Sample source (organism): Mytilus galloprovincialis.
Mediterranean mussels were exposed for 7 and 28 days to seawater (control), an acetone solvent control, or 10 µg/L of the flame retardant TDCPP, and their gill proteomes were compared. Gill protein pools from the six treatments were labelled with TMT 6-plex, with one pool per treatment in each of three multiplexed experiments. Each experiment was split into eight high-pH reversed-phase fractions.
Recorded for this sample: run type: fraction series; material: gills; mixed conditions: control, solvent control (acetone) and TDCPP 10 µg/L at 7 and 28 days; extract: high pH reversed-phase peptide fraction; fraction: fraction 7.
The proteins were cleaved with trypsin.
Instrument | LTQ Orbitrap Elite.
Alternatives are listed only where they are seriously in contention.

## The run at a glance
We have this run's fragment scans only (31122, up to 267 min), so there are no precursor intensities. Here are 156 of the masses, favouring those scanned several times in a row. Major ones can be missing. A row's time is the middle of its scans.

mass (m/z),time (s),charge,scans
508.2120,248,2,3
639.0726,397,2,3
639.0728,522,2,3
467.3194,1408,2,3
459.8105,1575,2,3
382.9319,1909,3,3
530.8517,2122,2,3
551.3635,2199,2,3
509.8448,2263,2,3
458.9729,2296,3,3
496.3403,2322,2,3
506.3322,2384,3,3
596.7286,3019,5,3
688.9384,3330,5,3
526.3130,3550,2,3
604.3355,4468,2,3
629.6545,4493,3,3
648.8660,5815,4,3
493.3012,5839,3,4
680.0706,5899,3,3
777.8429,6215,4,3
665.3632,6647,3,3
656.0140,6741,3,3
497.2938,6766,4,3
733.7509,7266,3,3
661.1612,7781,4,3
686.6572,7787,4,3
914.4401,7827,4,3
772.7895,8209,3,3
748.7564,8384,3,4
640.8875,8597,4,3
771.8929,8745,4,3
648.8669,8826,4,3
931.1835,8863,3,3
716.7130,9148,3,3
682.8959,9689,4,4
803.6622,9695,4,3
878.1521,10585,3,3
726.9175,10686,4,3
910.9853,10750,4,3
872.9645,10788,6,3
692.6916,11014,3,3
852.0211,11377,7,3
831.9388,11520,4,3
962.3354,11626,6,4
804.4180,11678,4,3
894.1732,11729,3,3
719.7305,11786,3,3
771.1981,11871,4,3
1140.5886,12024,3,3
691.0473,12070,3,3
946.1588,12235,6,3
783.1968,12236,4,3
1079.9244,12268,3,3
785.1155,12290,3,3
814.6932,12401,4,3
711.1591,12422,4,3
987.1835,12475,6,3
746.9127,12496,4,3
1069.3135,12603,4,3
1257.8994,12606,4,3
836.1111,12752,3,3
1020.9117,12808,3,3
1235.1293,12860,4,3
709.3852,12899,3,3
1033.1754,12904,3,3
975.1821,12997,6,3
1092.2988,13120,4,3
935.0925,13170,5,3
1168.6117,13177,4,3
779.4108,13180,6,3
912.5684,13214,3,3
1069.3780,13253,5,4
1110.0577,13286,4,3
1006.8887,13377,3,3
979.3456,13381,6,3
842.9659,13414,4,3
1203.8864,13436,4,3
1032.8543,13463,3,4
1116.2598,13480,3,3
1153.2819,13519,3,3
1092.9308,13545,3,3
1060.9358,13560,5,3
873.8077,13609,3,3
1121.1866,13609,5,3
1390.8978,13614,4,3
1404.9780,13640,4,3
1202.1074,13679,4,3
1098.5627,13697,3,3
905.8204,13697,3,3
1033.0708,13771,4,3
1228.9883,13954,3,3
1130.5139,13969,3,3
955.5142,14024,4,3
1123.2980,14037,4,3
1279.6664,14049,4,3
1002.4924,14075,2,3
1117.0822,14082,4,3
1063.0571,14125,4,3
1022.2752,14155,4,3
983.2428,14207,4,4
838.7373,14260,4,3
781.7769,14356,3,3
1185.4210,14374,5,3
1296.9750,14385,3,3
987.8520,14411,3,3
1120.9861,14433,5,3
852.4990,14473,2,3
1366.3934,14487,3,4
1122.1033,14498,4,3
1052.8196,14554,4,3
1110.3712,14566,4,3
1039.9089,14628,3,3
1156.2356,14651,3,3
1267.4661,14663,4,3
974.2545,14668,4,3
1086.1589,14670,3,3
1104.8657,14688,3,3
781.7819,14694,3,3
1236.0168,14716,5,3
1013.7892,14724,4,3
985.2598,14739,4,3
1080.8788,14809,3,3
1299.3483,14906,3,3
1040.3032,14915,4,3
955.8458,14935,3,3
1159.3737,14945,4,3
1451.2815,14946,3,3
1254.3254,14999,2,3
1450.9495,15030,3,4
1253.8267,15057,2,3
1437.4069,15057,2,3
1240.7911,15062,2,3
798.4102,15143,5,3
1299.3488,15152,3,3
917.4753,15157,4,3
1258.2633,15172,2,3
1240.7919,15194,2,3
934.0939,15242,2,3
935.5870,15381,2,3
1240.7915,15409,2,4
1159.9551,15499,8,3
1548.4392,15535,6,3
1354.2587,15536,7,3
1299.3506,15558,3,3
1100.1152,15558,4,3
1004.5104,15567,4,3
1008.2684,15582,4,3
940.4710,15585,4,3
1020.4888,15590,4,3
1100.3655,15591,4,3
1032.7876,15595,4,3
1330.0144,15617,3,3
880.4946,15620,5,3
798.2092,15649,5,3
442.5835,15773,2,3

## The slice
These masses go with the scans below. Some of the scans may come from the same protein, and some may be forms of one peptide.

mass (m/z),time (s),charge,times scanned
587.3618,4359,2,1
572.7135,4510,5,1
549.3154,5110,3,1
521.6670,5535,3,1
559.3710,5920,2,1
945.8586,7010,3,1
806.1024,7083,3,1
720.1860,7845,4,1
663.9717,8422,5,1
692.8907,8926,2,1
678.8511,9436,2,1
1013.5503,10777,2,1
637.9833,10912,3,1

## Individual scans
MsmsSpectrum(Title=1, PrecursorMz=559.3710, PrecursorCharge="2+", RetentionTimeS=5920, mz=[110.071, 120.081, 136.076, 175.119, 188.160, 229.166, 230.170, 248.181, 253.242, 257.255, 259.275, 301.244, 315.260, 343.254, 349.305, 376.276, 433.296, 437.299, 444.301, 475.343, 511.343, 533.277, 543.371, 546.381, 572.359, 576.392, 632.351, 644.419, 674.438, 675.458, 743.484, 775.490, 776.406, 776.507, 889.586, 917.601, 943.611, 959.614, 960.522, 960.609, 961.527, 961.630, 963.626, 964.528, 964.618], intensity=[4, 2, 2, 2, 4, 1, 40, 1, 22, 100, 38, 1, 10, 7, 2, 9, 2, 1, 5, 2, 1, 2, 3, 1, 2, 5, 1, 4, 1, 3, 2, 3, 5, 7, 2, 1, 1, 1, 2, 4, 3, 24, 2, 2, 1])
Labelled peaks:
tag ion: 230.170
a1: 315.260
b1: 343.254
y1: 376.276
y2: 433.296
b2: 444.301
y3: 546.381
b4: 572.359
y5: 674.438
y6: 775.490
Leading candidate: [TMT6plex]-ITGALGK[TMT6plex] [0.65]

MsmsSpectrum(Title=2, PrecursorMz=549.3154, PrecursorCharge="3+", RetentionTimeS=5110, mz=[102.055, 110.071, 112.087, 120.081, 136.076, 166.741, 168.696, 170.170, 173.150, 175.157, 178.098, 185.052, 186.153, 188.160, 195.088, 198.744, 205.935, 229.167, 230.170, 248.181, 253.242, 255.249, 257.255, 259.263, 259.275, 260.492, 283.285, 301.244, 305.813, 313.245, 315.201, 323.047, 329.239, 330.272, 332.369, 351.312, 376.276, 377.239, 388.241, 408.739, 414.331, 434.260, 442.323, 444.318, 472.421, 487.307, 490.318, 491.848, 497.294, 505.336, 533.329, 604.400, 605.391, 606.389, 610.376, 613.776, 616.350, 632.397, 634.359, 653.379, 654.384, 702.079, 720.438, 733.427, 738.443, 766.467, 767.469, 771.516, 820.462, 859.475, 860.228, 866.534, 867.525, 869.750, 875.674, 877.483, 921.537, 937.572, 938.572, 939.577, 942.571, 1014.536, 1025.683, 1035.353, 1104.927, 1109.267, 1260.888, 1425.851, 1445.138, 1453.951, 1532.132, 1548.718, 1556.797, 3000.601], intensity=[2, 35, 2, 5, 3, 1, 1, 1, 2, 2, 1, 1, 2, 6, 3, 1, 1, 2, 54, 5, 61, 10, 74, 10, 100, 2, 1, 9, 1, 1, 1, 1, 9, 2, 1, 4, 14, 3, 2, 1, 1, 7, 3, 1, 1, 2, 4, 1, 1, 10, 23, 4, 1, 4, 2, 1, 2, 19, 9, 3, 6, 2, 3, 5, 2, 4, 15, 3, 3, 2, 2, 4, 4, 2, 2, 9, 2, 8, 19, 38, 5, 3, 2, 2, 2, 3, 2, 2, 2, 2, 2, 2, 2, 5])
Labelled peaks:
immonium E: 102.055
immonium H: 110.071
immonium F: 120.081
tag ion: 230.170
y1: 376.276
b1: 377.239
b2: 434.260
y2-H2O: 487.307
a3: 505.336
b3: 533.329
a4: 604.400
y3-H2O: 616.350
b4: 632.397
y3: 634.359
y4: 733.427
y5: 820.462
y6-H2O: 859.475
y6: 877.483
y7: 1014.536
Leading candidate: [TMT6plex]-FGVVHGSVEEK[TMT6plex] [0.99]

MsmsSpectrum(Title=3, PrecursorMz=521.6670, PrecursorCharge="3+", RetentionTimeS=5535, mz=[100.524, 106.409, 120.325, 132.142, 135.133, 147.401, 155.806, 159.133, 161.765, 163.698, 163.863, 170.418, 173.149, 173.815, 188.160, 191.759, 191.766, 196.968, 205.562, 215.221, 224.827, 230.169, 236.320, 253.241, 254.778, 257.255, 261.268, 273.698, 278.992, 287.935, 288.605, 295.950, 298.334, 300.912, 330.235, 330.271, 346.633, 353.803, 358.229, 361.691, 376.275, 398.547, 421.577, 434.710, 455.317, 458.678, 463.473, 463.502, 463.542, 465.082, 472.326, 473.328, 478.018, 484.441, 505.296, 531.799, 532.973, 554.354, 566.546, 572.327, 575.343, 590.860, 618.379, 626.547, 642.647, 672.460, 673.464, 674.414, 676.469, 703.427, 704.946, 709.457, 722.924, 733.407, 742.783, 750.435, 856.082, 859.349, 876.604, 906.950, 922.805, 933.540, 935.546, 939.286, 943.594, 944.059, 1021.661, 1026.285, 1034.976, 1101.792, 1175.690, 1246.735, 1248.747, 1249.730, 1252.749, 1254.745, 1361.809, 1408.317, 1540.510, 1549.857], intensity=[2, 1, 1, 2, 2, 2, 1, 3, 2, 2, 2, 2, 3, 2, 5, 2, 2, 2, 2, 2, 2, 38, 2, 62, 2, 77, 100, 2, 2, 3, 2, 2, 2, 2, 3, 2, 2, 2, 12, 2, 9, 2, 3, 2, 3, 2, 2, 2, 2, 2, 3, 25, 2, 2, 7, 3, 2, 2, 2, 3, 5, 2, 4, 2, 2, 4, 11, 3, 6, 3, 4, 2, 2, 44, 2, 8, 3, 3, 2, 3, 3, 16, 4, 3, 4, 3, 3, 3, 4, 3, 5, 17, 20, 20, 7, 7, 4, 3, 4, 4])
Labelled peaks:
tag ion: 230.169
a2: 330.235
b2: 358.229
y1: 376.275
y2-H2O: 455.317
y2: 473.328
b3: 505.296
b4: 618.379
b5: 733.407
Leading candidate: [TMT6plex]-GAFLDK[TMT6plex]PK[TMT6plex] [0.98]

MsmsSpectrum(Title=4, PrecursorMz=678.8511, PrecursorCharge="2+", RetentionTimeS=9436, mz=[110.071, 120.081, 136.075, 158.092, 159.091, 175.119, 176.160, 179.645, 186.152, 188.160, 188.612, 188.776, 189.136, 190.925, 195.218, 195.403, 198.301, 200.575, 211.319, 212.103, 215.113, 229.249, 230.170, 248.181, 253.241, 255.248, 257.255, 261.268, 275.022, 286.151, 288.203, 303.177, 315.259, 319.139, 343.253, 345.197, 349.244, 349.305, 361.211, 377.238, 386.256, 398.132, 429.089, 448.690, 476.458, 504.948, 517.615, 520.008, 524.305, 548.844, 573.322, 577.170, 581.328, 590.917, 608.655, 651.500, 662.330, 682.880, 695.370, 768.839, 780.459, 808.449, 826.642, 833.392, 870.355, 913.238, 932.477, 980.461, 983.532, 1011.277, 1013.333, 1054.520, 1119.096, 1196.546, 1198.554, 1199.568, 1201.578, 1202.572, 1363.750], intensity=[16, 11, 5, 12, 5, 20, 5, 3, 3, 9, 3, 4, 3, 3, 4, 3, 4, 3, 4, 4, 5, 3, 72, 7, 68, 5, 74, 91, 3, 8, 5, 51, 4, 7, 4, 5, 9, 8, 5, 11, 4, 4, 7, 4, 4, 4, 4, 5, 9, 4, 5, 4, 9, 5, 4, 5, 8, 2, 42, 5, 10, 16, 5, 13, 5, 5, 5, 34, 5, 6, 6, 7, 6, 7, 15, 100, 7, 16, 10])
Labelled peaks:
immonium F: 120.081
y1-NH3: 158.092
y1: 175.119
y2-NH3: 215.113
tag ion: 230.170
y3-NH3: 286.151
y3: 303.177
internal FGN: 319.139
a1: 349.244
b1: 377.238
b2: 524.305
b3: 581.328
y6: 662.330
b4: 695.370
a5: 780.459
b5: 808.449
y8: 833.392
y9: 980.461
b7: 1054.520
Leading candidate: [TMT6plex]-FFGNLMDAGR [0.99]

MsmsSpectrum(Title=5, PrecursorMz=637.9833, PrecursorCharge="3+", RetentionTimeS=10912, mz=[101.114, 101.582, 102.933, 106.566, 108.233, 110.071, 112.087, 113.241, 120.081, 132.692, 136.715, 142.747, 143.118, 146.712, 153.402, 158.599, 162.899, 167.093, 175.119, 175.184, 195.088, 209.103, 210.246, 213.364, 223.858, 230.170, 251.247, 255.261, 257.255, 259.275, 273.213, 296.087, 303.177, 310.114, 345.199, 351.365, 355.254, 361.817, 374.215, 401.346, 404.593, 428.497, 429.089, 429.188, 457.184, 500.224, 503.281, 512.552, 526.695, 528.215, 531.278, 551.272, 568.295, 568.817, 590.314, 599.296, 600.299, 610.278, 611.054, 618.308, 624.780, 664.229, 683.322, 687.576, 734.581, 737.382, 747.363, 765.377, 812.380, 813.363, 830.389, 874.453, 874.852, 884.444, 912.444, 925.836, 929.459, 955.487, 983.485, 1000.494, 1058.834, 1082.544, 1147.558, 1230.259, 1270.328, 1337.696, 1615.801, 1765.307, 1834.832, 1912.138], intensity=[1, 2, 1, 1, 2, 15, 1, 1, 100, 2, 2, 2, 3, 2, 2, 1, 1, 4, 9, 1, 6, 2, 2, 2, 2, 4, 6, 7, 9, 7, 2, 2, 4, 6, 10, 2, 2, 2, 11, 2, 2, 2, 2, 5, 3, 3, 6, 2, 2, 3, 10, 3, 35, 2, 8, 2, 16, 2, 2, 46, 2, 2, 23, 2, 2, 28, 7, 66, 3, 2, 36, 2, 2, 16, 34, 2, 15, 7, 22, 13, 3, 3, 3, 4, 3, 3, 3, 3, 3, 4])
Labelled peaks:
immonium H: 110.071
immonium R-NH3: 112.087
immonium F: 120.081
internal GH-CO: 167.093
y1: 175.119
internal GH: 195.088
internal HA: 209.103
tag ion: 230.170
y3: 303.177
internal DGH: 310.114
b1: 345.199
y4: 374.215
internal FDGH: 457.184
a2: 503.281
b2: 531.278
y6-NH3: 551.272
y6: 568.295
a3: 590.314
b3-H2O: 600.299
b3: 618.308
y7: 683.322
a4: 737.382
b4-H2O: 747.363
b4: 765.377
y8-H2O: 812.380
y8-NH3: 813.363
y8: 830.389
b5: 912.444
y9: 929.459
a6: 955.487
b6: 983.485
y10: 1000.494
b7: 1082.544
y11: 1147.558
Leading candidate: [TMT6plex]-DWSFFAVFDGHAGAR [0.99]

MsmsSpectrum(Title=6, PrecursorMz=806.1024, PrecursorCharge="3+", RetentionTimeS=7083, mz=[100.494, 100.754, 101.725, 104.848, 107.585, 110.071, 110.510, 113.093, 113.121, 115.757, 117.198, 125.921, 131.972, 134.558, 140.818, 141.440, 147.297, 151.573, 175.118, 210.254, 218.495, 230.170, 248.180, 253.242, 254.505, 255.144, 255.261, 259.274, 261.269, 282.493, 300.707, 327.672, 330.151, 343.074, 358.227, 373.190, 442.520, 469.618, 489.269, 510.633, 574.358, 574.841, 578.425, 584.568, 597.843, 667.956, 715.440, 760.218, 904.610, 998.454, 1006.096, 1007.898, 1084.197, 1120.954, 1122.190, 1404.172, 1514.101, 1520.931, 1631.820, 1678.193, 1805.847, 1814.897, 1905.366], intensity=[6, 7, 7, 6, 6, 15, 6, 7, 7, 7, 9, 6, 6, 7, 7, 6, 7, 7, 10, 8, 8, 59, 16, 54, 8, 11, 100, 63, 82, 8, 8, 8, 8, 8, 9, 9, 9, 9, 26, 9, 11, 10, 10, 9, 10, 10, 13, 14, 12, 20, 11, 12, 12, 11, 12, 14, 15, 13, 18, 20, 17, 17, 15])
Labelled peaks:
y1: 175.118
tag ion: 230.170
y2-NH3: 255.144
b2: 358.227
b3: 489.269
b5: 715.440
y8: 998.454
Leading candidate: [TMT6plex]-AGMIIASTSK[TMT6plex]PYEYSSPR [0.70]

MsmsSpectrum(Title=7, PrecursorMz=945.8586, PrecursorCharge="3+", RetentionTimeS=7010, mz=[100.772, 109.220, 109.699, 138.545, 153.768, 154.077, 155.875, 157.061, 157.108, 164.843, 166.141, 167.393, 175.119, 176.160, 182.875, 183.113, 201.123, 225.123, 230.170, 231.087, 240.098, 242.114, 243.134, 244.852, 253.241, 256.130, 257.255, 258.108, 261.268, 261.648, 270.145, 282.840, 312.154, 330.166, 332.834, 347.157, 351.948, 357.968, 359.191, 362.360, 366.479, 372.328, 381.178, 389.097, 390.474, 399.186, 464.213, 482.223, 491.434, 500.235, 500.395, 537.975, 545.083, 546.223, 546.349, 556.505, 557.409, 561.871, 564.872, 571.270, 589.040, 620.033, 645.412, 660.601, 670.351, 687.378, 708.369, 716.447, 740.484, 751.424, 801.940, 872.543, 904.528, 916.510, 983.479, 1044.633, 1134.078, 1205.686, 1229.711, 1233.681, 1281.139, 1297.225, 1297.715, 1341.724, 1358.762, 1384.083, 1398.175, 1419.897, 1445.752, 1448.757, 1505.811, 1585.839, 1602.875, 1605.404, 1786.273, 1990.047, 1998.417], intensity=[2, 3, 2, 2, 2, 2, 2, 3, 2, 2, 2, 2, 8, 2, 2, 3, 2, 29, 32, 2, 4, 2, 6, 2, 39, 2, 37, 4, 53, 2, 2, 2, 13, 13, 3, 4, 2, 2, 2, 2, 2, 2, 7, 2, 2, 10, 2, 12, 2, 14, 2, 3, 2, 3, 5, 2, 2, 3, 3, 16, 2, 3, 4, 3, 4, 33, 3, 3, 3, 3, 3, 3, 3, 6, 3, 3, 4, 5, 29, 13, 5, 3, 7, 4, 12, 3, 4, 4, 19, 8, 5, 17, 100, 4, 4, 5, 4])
Labelled peaks:
y1-H2O: 157.108
y1: 175.119
internal LS-H2O: 183.113
internal LS: 201.123
b2-H2O: 225.123
tag ion: 230.170
b2: 243.134
internal PGT: 256.130
b3-H2O: 312.154
b3: 330.166
internal SSTA: 347.157
internal STAV: 359.191
b4-H2O: 399.186
b5-H2O: 500.235
b6-H2O: 571.270
internal VSTK[TMT6plex]: 645.412
y7: 687.378
y13++: 801.940
internal PFEGQK[TMT6plex]: 916.510
y8: 1044.633
a10: 1205.686
y10: 1229.711
b10: 1233.681
y21++: 1297.225
y11-NH3: 1341.724
y11: 1358.762
y12: 1505.811
y13-NH3: 1585.839
y13: 1602.875
Leading candidate: [Acetyl]-SLSSTAVSTK[TMT6plex]PFEGQK[TMT6plex]PGTSGLR [0.90]

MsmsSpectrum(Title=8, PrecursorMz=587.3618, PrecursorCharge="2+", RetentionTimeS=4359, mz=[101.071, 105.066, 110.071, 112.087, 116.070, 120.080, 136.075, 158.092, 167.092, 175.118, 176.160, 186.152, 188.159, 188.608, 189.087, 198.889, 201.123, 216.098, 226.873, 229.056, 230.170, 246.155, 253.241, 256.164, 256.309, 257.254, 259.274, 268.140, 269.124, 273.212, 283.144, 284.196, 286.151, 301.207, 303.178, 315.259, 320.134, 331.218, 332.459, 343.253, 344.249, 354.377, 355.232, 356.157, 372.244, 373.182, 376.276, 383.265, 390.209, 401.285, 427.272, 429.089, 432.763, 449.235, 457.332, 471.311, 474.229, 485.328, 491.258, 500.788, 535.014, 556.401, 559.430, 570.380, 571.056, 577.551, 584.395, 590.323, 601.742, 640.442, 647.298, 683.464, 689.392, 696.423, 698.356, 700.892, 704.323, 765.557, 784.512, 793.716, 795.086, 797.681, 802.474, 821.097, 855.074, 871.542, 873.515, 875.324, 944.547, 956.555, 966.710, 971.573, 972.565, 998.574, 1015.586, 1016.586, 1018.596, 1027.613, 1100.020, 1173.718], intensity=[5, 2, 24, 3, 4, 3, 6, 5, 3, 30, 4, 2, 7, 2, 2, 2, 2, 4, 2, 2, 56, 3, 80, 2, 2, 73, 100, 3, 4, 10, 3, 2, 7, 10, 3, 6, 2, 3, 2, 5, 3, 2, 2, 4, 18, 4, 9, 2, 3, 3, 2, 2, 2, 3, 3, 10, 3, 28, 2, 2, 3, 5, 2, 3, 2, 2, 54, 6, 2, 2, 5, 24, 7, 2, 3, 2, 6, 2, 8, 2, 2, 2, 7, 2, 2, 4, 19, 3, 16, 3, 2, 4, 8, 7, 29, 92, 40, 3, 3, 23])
Labelled peaks:
immonium Q: 101.071
immonium R-NH3: 112.087
y1-NH3: 158.092
y1: 175.118
tag ion: 230.170
a1: 273.212
internal ALV: 284.196
y2-NH3: 286.151
b1: 301.207
y2: 303.178
a2: 344.249
b2: 372.244
y3-NH3: 373.182
internal ALVV: 383.265
y3: 390.209
a3: 457.332
y4-NH3: 474.229
b3: 485.328
y4: 491.258
a4: 556.401
b4: 584.395
y5: 590.323
b5: 683.464
y6: 689.392
b6: 784.512
y7: 802.474
b7: 871.542
y8: 873.515
p: 1173.718
Leading candidate: [TMT6plex]-AALVVTSQR [0.99]

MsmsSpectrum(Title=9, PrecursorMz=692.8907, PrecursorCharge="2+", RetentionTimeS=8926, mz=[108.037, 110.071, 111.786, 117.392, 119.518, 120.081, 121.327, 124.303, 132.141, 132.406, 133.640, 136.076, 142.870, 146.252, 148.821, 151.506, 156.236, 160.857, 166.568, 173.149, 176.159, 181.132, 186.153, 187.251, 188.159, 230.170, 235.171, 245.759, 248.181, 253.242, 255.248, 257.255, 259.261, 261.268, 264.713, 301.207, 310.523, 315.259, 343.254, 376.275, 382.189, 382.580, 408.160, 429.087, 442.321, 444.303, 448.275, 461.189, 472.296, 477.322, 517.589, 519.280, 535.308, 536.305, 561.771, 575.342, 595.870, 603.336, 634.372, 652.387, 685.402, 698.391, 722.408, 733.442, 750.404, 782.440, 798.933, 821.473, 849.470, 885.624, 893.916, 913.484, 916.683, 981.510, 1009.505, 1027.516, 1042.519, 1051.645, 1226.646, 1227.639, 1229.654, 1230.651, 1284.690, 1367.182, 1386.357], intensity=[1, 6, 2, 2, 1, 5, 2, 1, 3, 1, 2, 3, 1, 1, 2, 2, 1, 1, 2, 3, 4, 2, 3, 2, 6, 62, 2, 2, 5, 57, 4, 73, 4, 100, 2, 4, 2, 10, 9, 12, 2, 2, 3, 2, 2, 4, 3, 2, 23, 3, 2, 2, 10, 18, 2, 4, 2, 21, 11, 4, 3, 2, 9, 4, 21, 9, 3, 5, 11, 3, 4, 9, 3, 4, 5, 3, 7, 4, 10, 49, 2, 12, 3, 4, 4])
Labelled peaks:
immonium F: 120.081
tag ion: 230.170
a1: 315.259
b1: 343.254
y1: 376.275
internal EMF: 408.160
a2: 444.303
b2: 472.296
y2-NH3: 519.280
y2: 536.305
a3: 575.342
b3: 603.336
a4: 722.408
b4: 750.404
y4: 782.440
a5: 821.473
b5: 849.470
y5: 913.484
a6: 981.510
b6: 1009.505
y6: 1042.519
Leading candidate: [TMT6plex]-LEMFVC[Carbamidomethyl]K[TMT6plex] [0.99]

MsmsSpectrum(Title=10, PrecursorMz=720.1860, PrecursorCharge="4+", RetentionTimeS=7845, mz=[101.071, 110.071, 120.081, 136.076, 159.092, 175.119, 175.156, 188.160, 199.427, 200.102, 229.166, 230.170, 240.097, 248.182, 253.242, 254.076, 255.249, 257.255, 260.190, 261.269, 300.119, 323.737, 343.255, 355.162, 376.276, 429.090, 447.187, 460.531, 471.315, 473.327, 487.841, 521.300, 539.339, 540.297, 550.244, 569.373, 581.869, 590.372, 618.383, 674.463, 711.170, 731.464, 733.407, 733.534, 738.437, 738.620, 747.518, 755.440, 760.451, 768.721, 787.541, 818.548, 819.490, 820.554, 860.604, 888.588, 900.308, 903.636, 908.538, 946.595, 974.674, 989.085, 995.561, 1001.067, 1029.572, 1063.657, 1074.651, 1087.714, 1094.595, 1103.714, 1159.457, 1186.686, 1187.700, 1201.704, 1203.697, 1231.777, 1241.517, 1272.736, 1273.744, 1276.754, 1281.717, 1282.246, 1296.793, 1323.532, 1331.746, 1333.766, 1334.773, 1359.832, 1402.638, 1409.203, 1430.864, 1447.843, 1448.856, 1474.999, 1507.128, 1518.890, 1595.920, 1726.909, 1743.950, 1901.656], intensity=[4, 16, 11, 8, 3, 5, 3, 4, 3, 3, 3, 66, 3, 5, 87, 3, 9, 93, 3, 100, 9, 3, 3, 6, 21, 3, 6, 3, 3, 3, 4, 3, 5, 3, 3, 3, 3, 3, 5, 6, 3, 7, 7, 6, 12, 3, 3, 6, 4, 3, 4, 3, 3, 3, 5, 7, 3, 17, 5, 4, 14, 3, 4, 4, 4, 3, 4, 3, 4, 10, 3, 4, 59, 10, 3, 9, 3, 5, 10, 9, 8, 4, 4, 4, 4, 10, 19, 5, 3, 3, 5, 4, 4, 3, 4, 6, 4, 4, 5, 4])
Labelled peaks:
immonium Q: 101.071
immonium F: 120.081
tag ion: 230.170
internal PSD: 300.119
y1: 376.276
internal PSDF: 447.187
y5++: 487.841
b2: 674.463
y2: 733.534
b3: 787.541
b4: 888.588
y4: 903.636
y5: 974.674
y14++: 995.561
y6: 1103.714
b7: 1187.700
y7: 1231.777
y17-NH3++: 1272.736
b8: 1334.773
y8: 1359.832
y9: 1430.864
b9: 1447.843
b9 13C: 1448.856
b10: 1518.890
Leading candidate: [TMT6plex]-SK[TMT6plex]LTPSDFLAQQEAGIK[TMT6plex]K[TMT6plex] [0.99]

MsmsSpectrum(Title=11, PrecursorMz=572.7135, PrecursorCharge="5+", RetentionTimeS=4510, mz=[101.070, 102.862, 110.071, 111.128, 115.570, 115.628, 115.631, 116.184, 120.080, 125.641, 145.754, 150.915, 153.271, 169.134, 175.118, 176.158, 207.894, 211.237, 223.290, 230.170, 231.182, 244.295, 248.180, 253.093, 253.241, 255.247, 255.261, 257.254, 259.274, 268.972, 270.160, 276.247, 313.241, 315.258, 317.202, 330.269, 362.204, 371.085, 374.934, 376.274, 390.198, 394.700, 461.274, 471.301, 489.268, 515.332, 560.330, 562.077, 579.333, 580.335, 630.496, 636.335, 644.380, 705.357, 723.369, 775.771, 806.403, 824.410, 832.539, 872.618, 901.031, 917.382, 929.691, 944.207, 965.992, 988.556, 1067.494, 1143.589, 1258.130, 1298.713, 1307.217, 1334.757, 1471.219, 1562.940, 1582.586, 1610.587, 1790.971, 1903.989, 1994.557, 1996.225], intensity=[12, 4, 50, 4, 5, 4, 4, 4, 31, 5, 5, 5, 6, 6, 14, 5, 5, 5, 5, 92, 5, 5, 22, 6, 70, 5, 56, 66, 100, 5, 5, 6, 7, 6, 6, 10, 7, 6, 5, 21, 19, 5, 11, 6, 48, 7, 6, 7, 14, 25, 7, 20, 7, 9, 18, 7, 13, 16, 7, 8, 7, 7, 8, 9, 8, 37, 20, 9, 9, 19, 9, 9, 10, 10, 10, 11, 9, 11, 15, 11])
Labelled peaks:
immonium Q: 101.070
immonium H: 110.071
immonium F: 120.080
y1: 175.118
tag ion: 230.170
a1: 362.204
b1: 390.198
a2: 461.274
b2: 489.268
b3: 636.335
y3-NH3: 644.380
b4-H2O: 705.357
b4: 723.369
b5-H2O: 806.403
b5: 824.410
y6: 988.556
b7: 1067.494
y9: 1298.713
Leading candidate: [TMT6plex]-C[Carbamidomethyl]VFSTQDHK[TMT6plex]PVNPTEK[TMT6plex]ER [0.99]

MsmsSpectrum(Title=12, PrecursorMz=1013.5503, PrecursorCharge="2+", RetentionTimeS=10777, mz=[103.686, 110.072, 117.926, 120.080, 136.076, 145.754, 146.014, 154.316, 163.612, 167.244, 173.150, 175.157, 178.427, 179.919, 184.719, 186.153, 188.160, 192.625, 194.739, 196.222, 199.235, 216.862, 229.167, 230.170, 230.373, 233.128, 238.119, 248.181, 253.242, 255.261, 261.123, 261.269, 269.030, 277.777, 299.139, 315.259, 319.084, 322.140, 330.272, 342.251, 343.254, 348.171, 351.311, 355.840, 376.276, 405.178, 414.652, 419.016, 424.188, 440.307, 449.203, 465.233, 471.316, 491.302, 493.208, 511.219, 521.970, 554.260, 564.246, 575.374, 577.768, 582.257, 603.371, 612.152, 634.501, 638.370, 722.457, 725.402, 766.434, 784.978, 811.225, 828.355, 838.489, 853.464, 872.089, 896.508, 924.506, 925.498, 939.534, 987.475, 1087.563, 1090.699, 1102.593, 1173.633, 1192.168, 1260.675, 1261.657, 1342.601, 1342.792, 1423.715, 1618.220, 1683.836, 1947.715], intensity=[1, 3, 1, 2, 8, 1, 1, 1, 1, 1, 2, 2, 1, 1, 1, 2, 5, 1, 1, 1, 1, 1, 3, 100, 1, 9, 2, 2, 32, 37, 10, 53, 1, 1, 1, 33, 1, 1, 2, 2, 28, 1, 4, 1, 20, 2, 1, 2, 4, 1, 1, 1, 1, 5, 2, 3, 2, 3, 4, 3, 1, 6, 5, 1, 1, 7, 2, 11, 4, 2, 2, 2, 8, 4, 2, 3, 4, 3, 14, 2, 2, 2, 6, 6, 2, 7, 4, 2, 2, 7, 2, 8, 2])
Labelled peaks:
immonium F: 120.080
immonium Y: 136.076
tag ion: 230.170
a1: 315.259
internal YSA: 322.140
b1: 343.254
y1: 376.276
internal PYY: 424.188
b2: 440.307
internal YTLS: 465.233
y2: 491.302
internal PYYS: 511.219
a3: 575.374
internal PYYSA: 582.257
b3: 603.371
y3: 638.370
y4: 725.402
b4: 766.434
y5: 838.489
b5: 853.464
a6: 896.508
b6: 924.506
y6: 939.534
b7: 1087.563
y7: 1102.593
y8: 1173.633
y9: 1260.675
y10: 1423.715
y12: 1683.836
Leading candidate: [TMT6plex]-IPYYSAYTLSFDK[TMT6plex] [0.99]

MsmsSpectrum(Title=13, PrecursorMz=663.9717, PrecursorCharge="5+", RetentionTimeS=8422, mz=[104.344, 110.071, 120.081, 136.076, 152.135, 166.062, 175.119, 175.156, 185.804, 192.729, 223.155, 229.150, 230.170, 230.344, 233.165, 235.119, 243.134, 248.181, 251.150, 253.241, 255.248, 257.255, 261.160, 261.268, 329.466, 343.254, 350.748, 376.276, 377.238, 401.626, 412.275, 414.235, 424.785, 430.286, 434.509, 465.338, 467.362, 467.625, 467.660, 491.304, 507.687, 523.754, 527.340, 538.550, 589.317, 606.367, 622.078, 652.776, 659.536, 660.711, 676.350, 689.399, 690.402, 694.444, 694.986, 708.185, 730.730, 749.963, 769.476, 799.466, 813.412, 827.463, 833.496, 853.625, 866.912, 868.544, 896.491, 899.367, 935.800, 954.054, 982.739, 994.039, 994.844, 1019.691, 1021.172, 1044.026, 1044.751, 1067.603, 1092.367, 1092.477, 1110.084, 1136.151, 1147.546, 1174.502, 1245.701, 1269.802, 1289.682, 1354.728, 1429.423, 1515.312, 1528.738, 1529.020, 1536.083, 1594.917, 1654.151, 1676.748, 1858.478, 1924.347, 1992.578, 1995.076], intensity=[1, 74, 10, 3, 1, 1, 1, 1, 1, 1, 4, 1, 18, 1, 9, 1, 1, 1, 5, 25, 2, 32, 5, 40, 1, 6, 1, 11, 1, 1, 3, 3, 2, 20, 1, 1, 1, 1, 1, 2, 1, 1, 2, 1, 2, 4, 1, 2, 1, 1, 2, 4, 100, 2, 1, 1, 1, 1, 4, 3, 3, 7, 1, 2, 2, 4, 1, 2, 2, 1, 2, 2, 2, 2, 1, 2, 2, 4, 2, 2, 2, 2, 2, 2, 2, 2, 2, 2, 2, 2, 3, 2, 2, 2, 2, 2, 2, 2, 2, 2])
Labelled peaks:
immonium H: 110.071
immonium F: 120.081
immonium Y: 136.076
internal HL-CO: 223.155
tag ion: 230.170
internal LF-CO: 233.165
internal IE: 243.134
internal HL: 251.150
internal LF: 261.160
b1: 343.254
y1: 376.276
b2-H2O: 412.275
b5++: 414.235
y3++: 424.785
b2: 430.286
y2: 491.304
b3: 527.340
b4: 690.402
a5: 799.466
b5: 827.463
y7: 1354.728
Leading candidate: [TMT6plex]-LSPYHLFIETSSK[TMT6plex]EDFDK[TMT6plex]DK[TMT6plex] [0.99]

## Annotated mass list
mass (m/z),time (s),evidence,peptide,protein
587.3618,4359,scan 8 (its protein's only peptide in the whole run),[TMT6plex]-AALVVTSQR,Serine/threonine-protein kinase mTOR (A0A8B6BQ03) (rests on one peptide)
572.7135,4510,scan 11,[TMT6plex]-C[Carbamidomethyl]VFSTQDHK[TMT6plex]PVNPTEK[TMT6plex]ER,Protein phosphatase 1B (A0A8B6FGQ8)
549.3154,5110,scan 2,[TMT6plex]-FGVVHGSVEEK[TMT6plex],Coactosin-like protein (A0A8B6FSW2)
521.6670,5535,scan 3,[TMT6plex]-GAFLDK[TMT6plex]PK[TMT6plex],Protein phosphatase 1B (A0A8B6FGQ8)
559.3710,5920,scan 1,[TMT6plex]-ITGALGK[TMT6plex] (uncertain),"Vacuolar protein sorting-associated protein 13A/C (A0A8B6GVV3), if the peptide is right"
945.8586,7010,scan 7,[Acetyl]-SLSSTAVSTK[TMT6plex]PFEGQK[TMT6plex]PGTSGLR,"phosphoglucomutase (alpha-D-glucose-1,6-bisphosphate-dependent) (A0A8B6GQR1)"
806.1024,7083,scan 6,[TMT6plex]-AGMIIASTSK[TMT6plex]PYEYSSPR (uncertain),"Dystonin (A0A8B6GZS7), if the peptide is right"
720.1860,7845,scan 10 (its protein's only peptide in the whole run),[TMT6plex]-SK[TMT6plex]LTPSDFLAQQEAGIK[TMT6plex]K[TMT6plex],CDV3-like protein (A0A8B6FRT1) (rests on one peptide)
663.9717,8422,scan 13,[TMT6plex]-LSPYHLFIETSSK[TMT6plex]EDFDK[TMT6plex]DK[TMT6plex],Coactosin-like protein (A0A8B6FSW2)
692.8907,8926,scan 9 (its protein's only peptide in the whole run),[TMT6plex]-LEMFVC[Carbamidomethyl]K[TMT6plex],"Lysyl-tRNA synthetase, class II (A0A8B6DHK3) (rests on one peptide)"
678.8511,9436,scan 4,[TMT6plex]-FFGNLMDAGR,"phosphoglucomutase (alpha-D-glucose-1,6-bisphosphate-dependent) (A0A8B6GQR1)"
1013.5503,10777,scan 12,[TMT6plex]-IPYYSAYTLSFDK[TMT6plex],Uncharacterized protein (A0A8B6GZT6)
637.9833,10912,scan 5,[TMT6plex]-DWSFFAVFDGHAGAR,Protein phosphatase 1B (A0A8B6FGQ8)

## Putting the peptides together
- Scans 2 and 13: 2 peptides of Coactosin-like protein (MGAL_10B065648, A0A8B6FSW2). These scans cover residues 100-130 of its 324 residues.
- Scans 3, 5 and 11: 3 peptides of Protein phosphatase 1B (MGAL_10B087211, A0A8B6FGQ8). These scans cover residues 2-9, 52-66 and 164-181 of its 397 residues.
- Scans 4 and 7: 2 peptides of phosphoglucomutase (alpha-D-glucose-1,6-bisphosphate-dependent) (MGAL_10B086985, A0A8B6GQR1). These scans cover residues 2-24 and 316-325 of its 523 residues.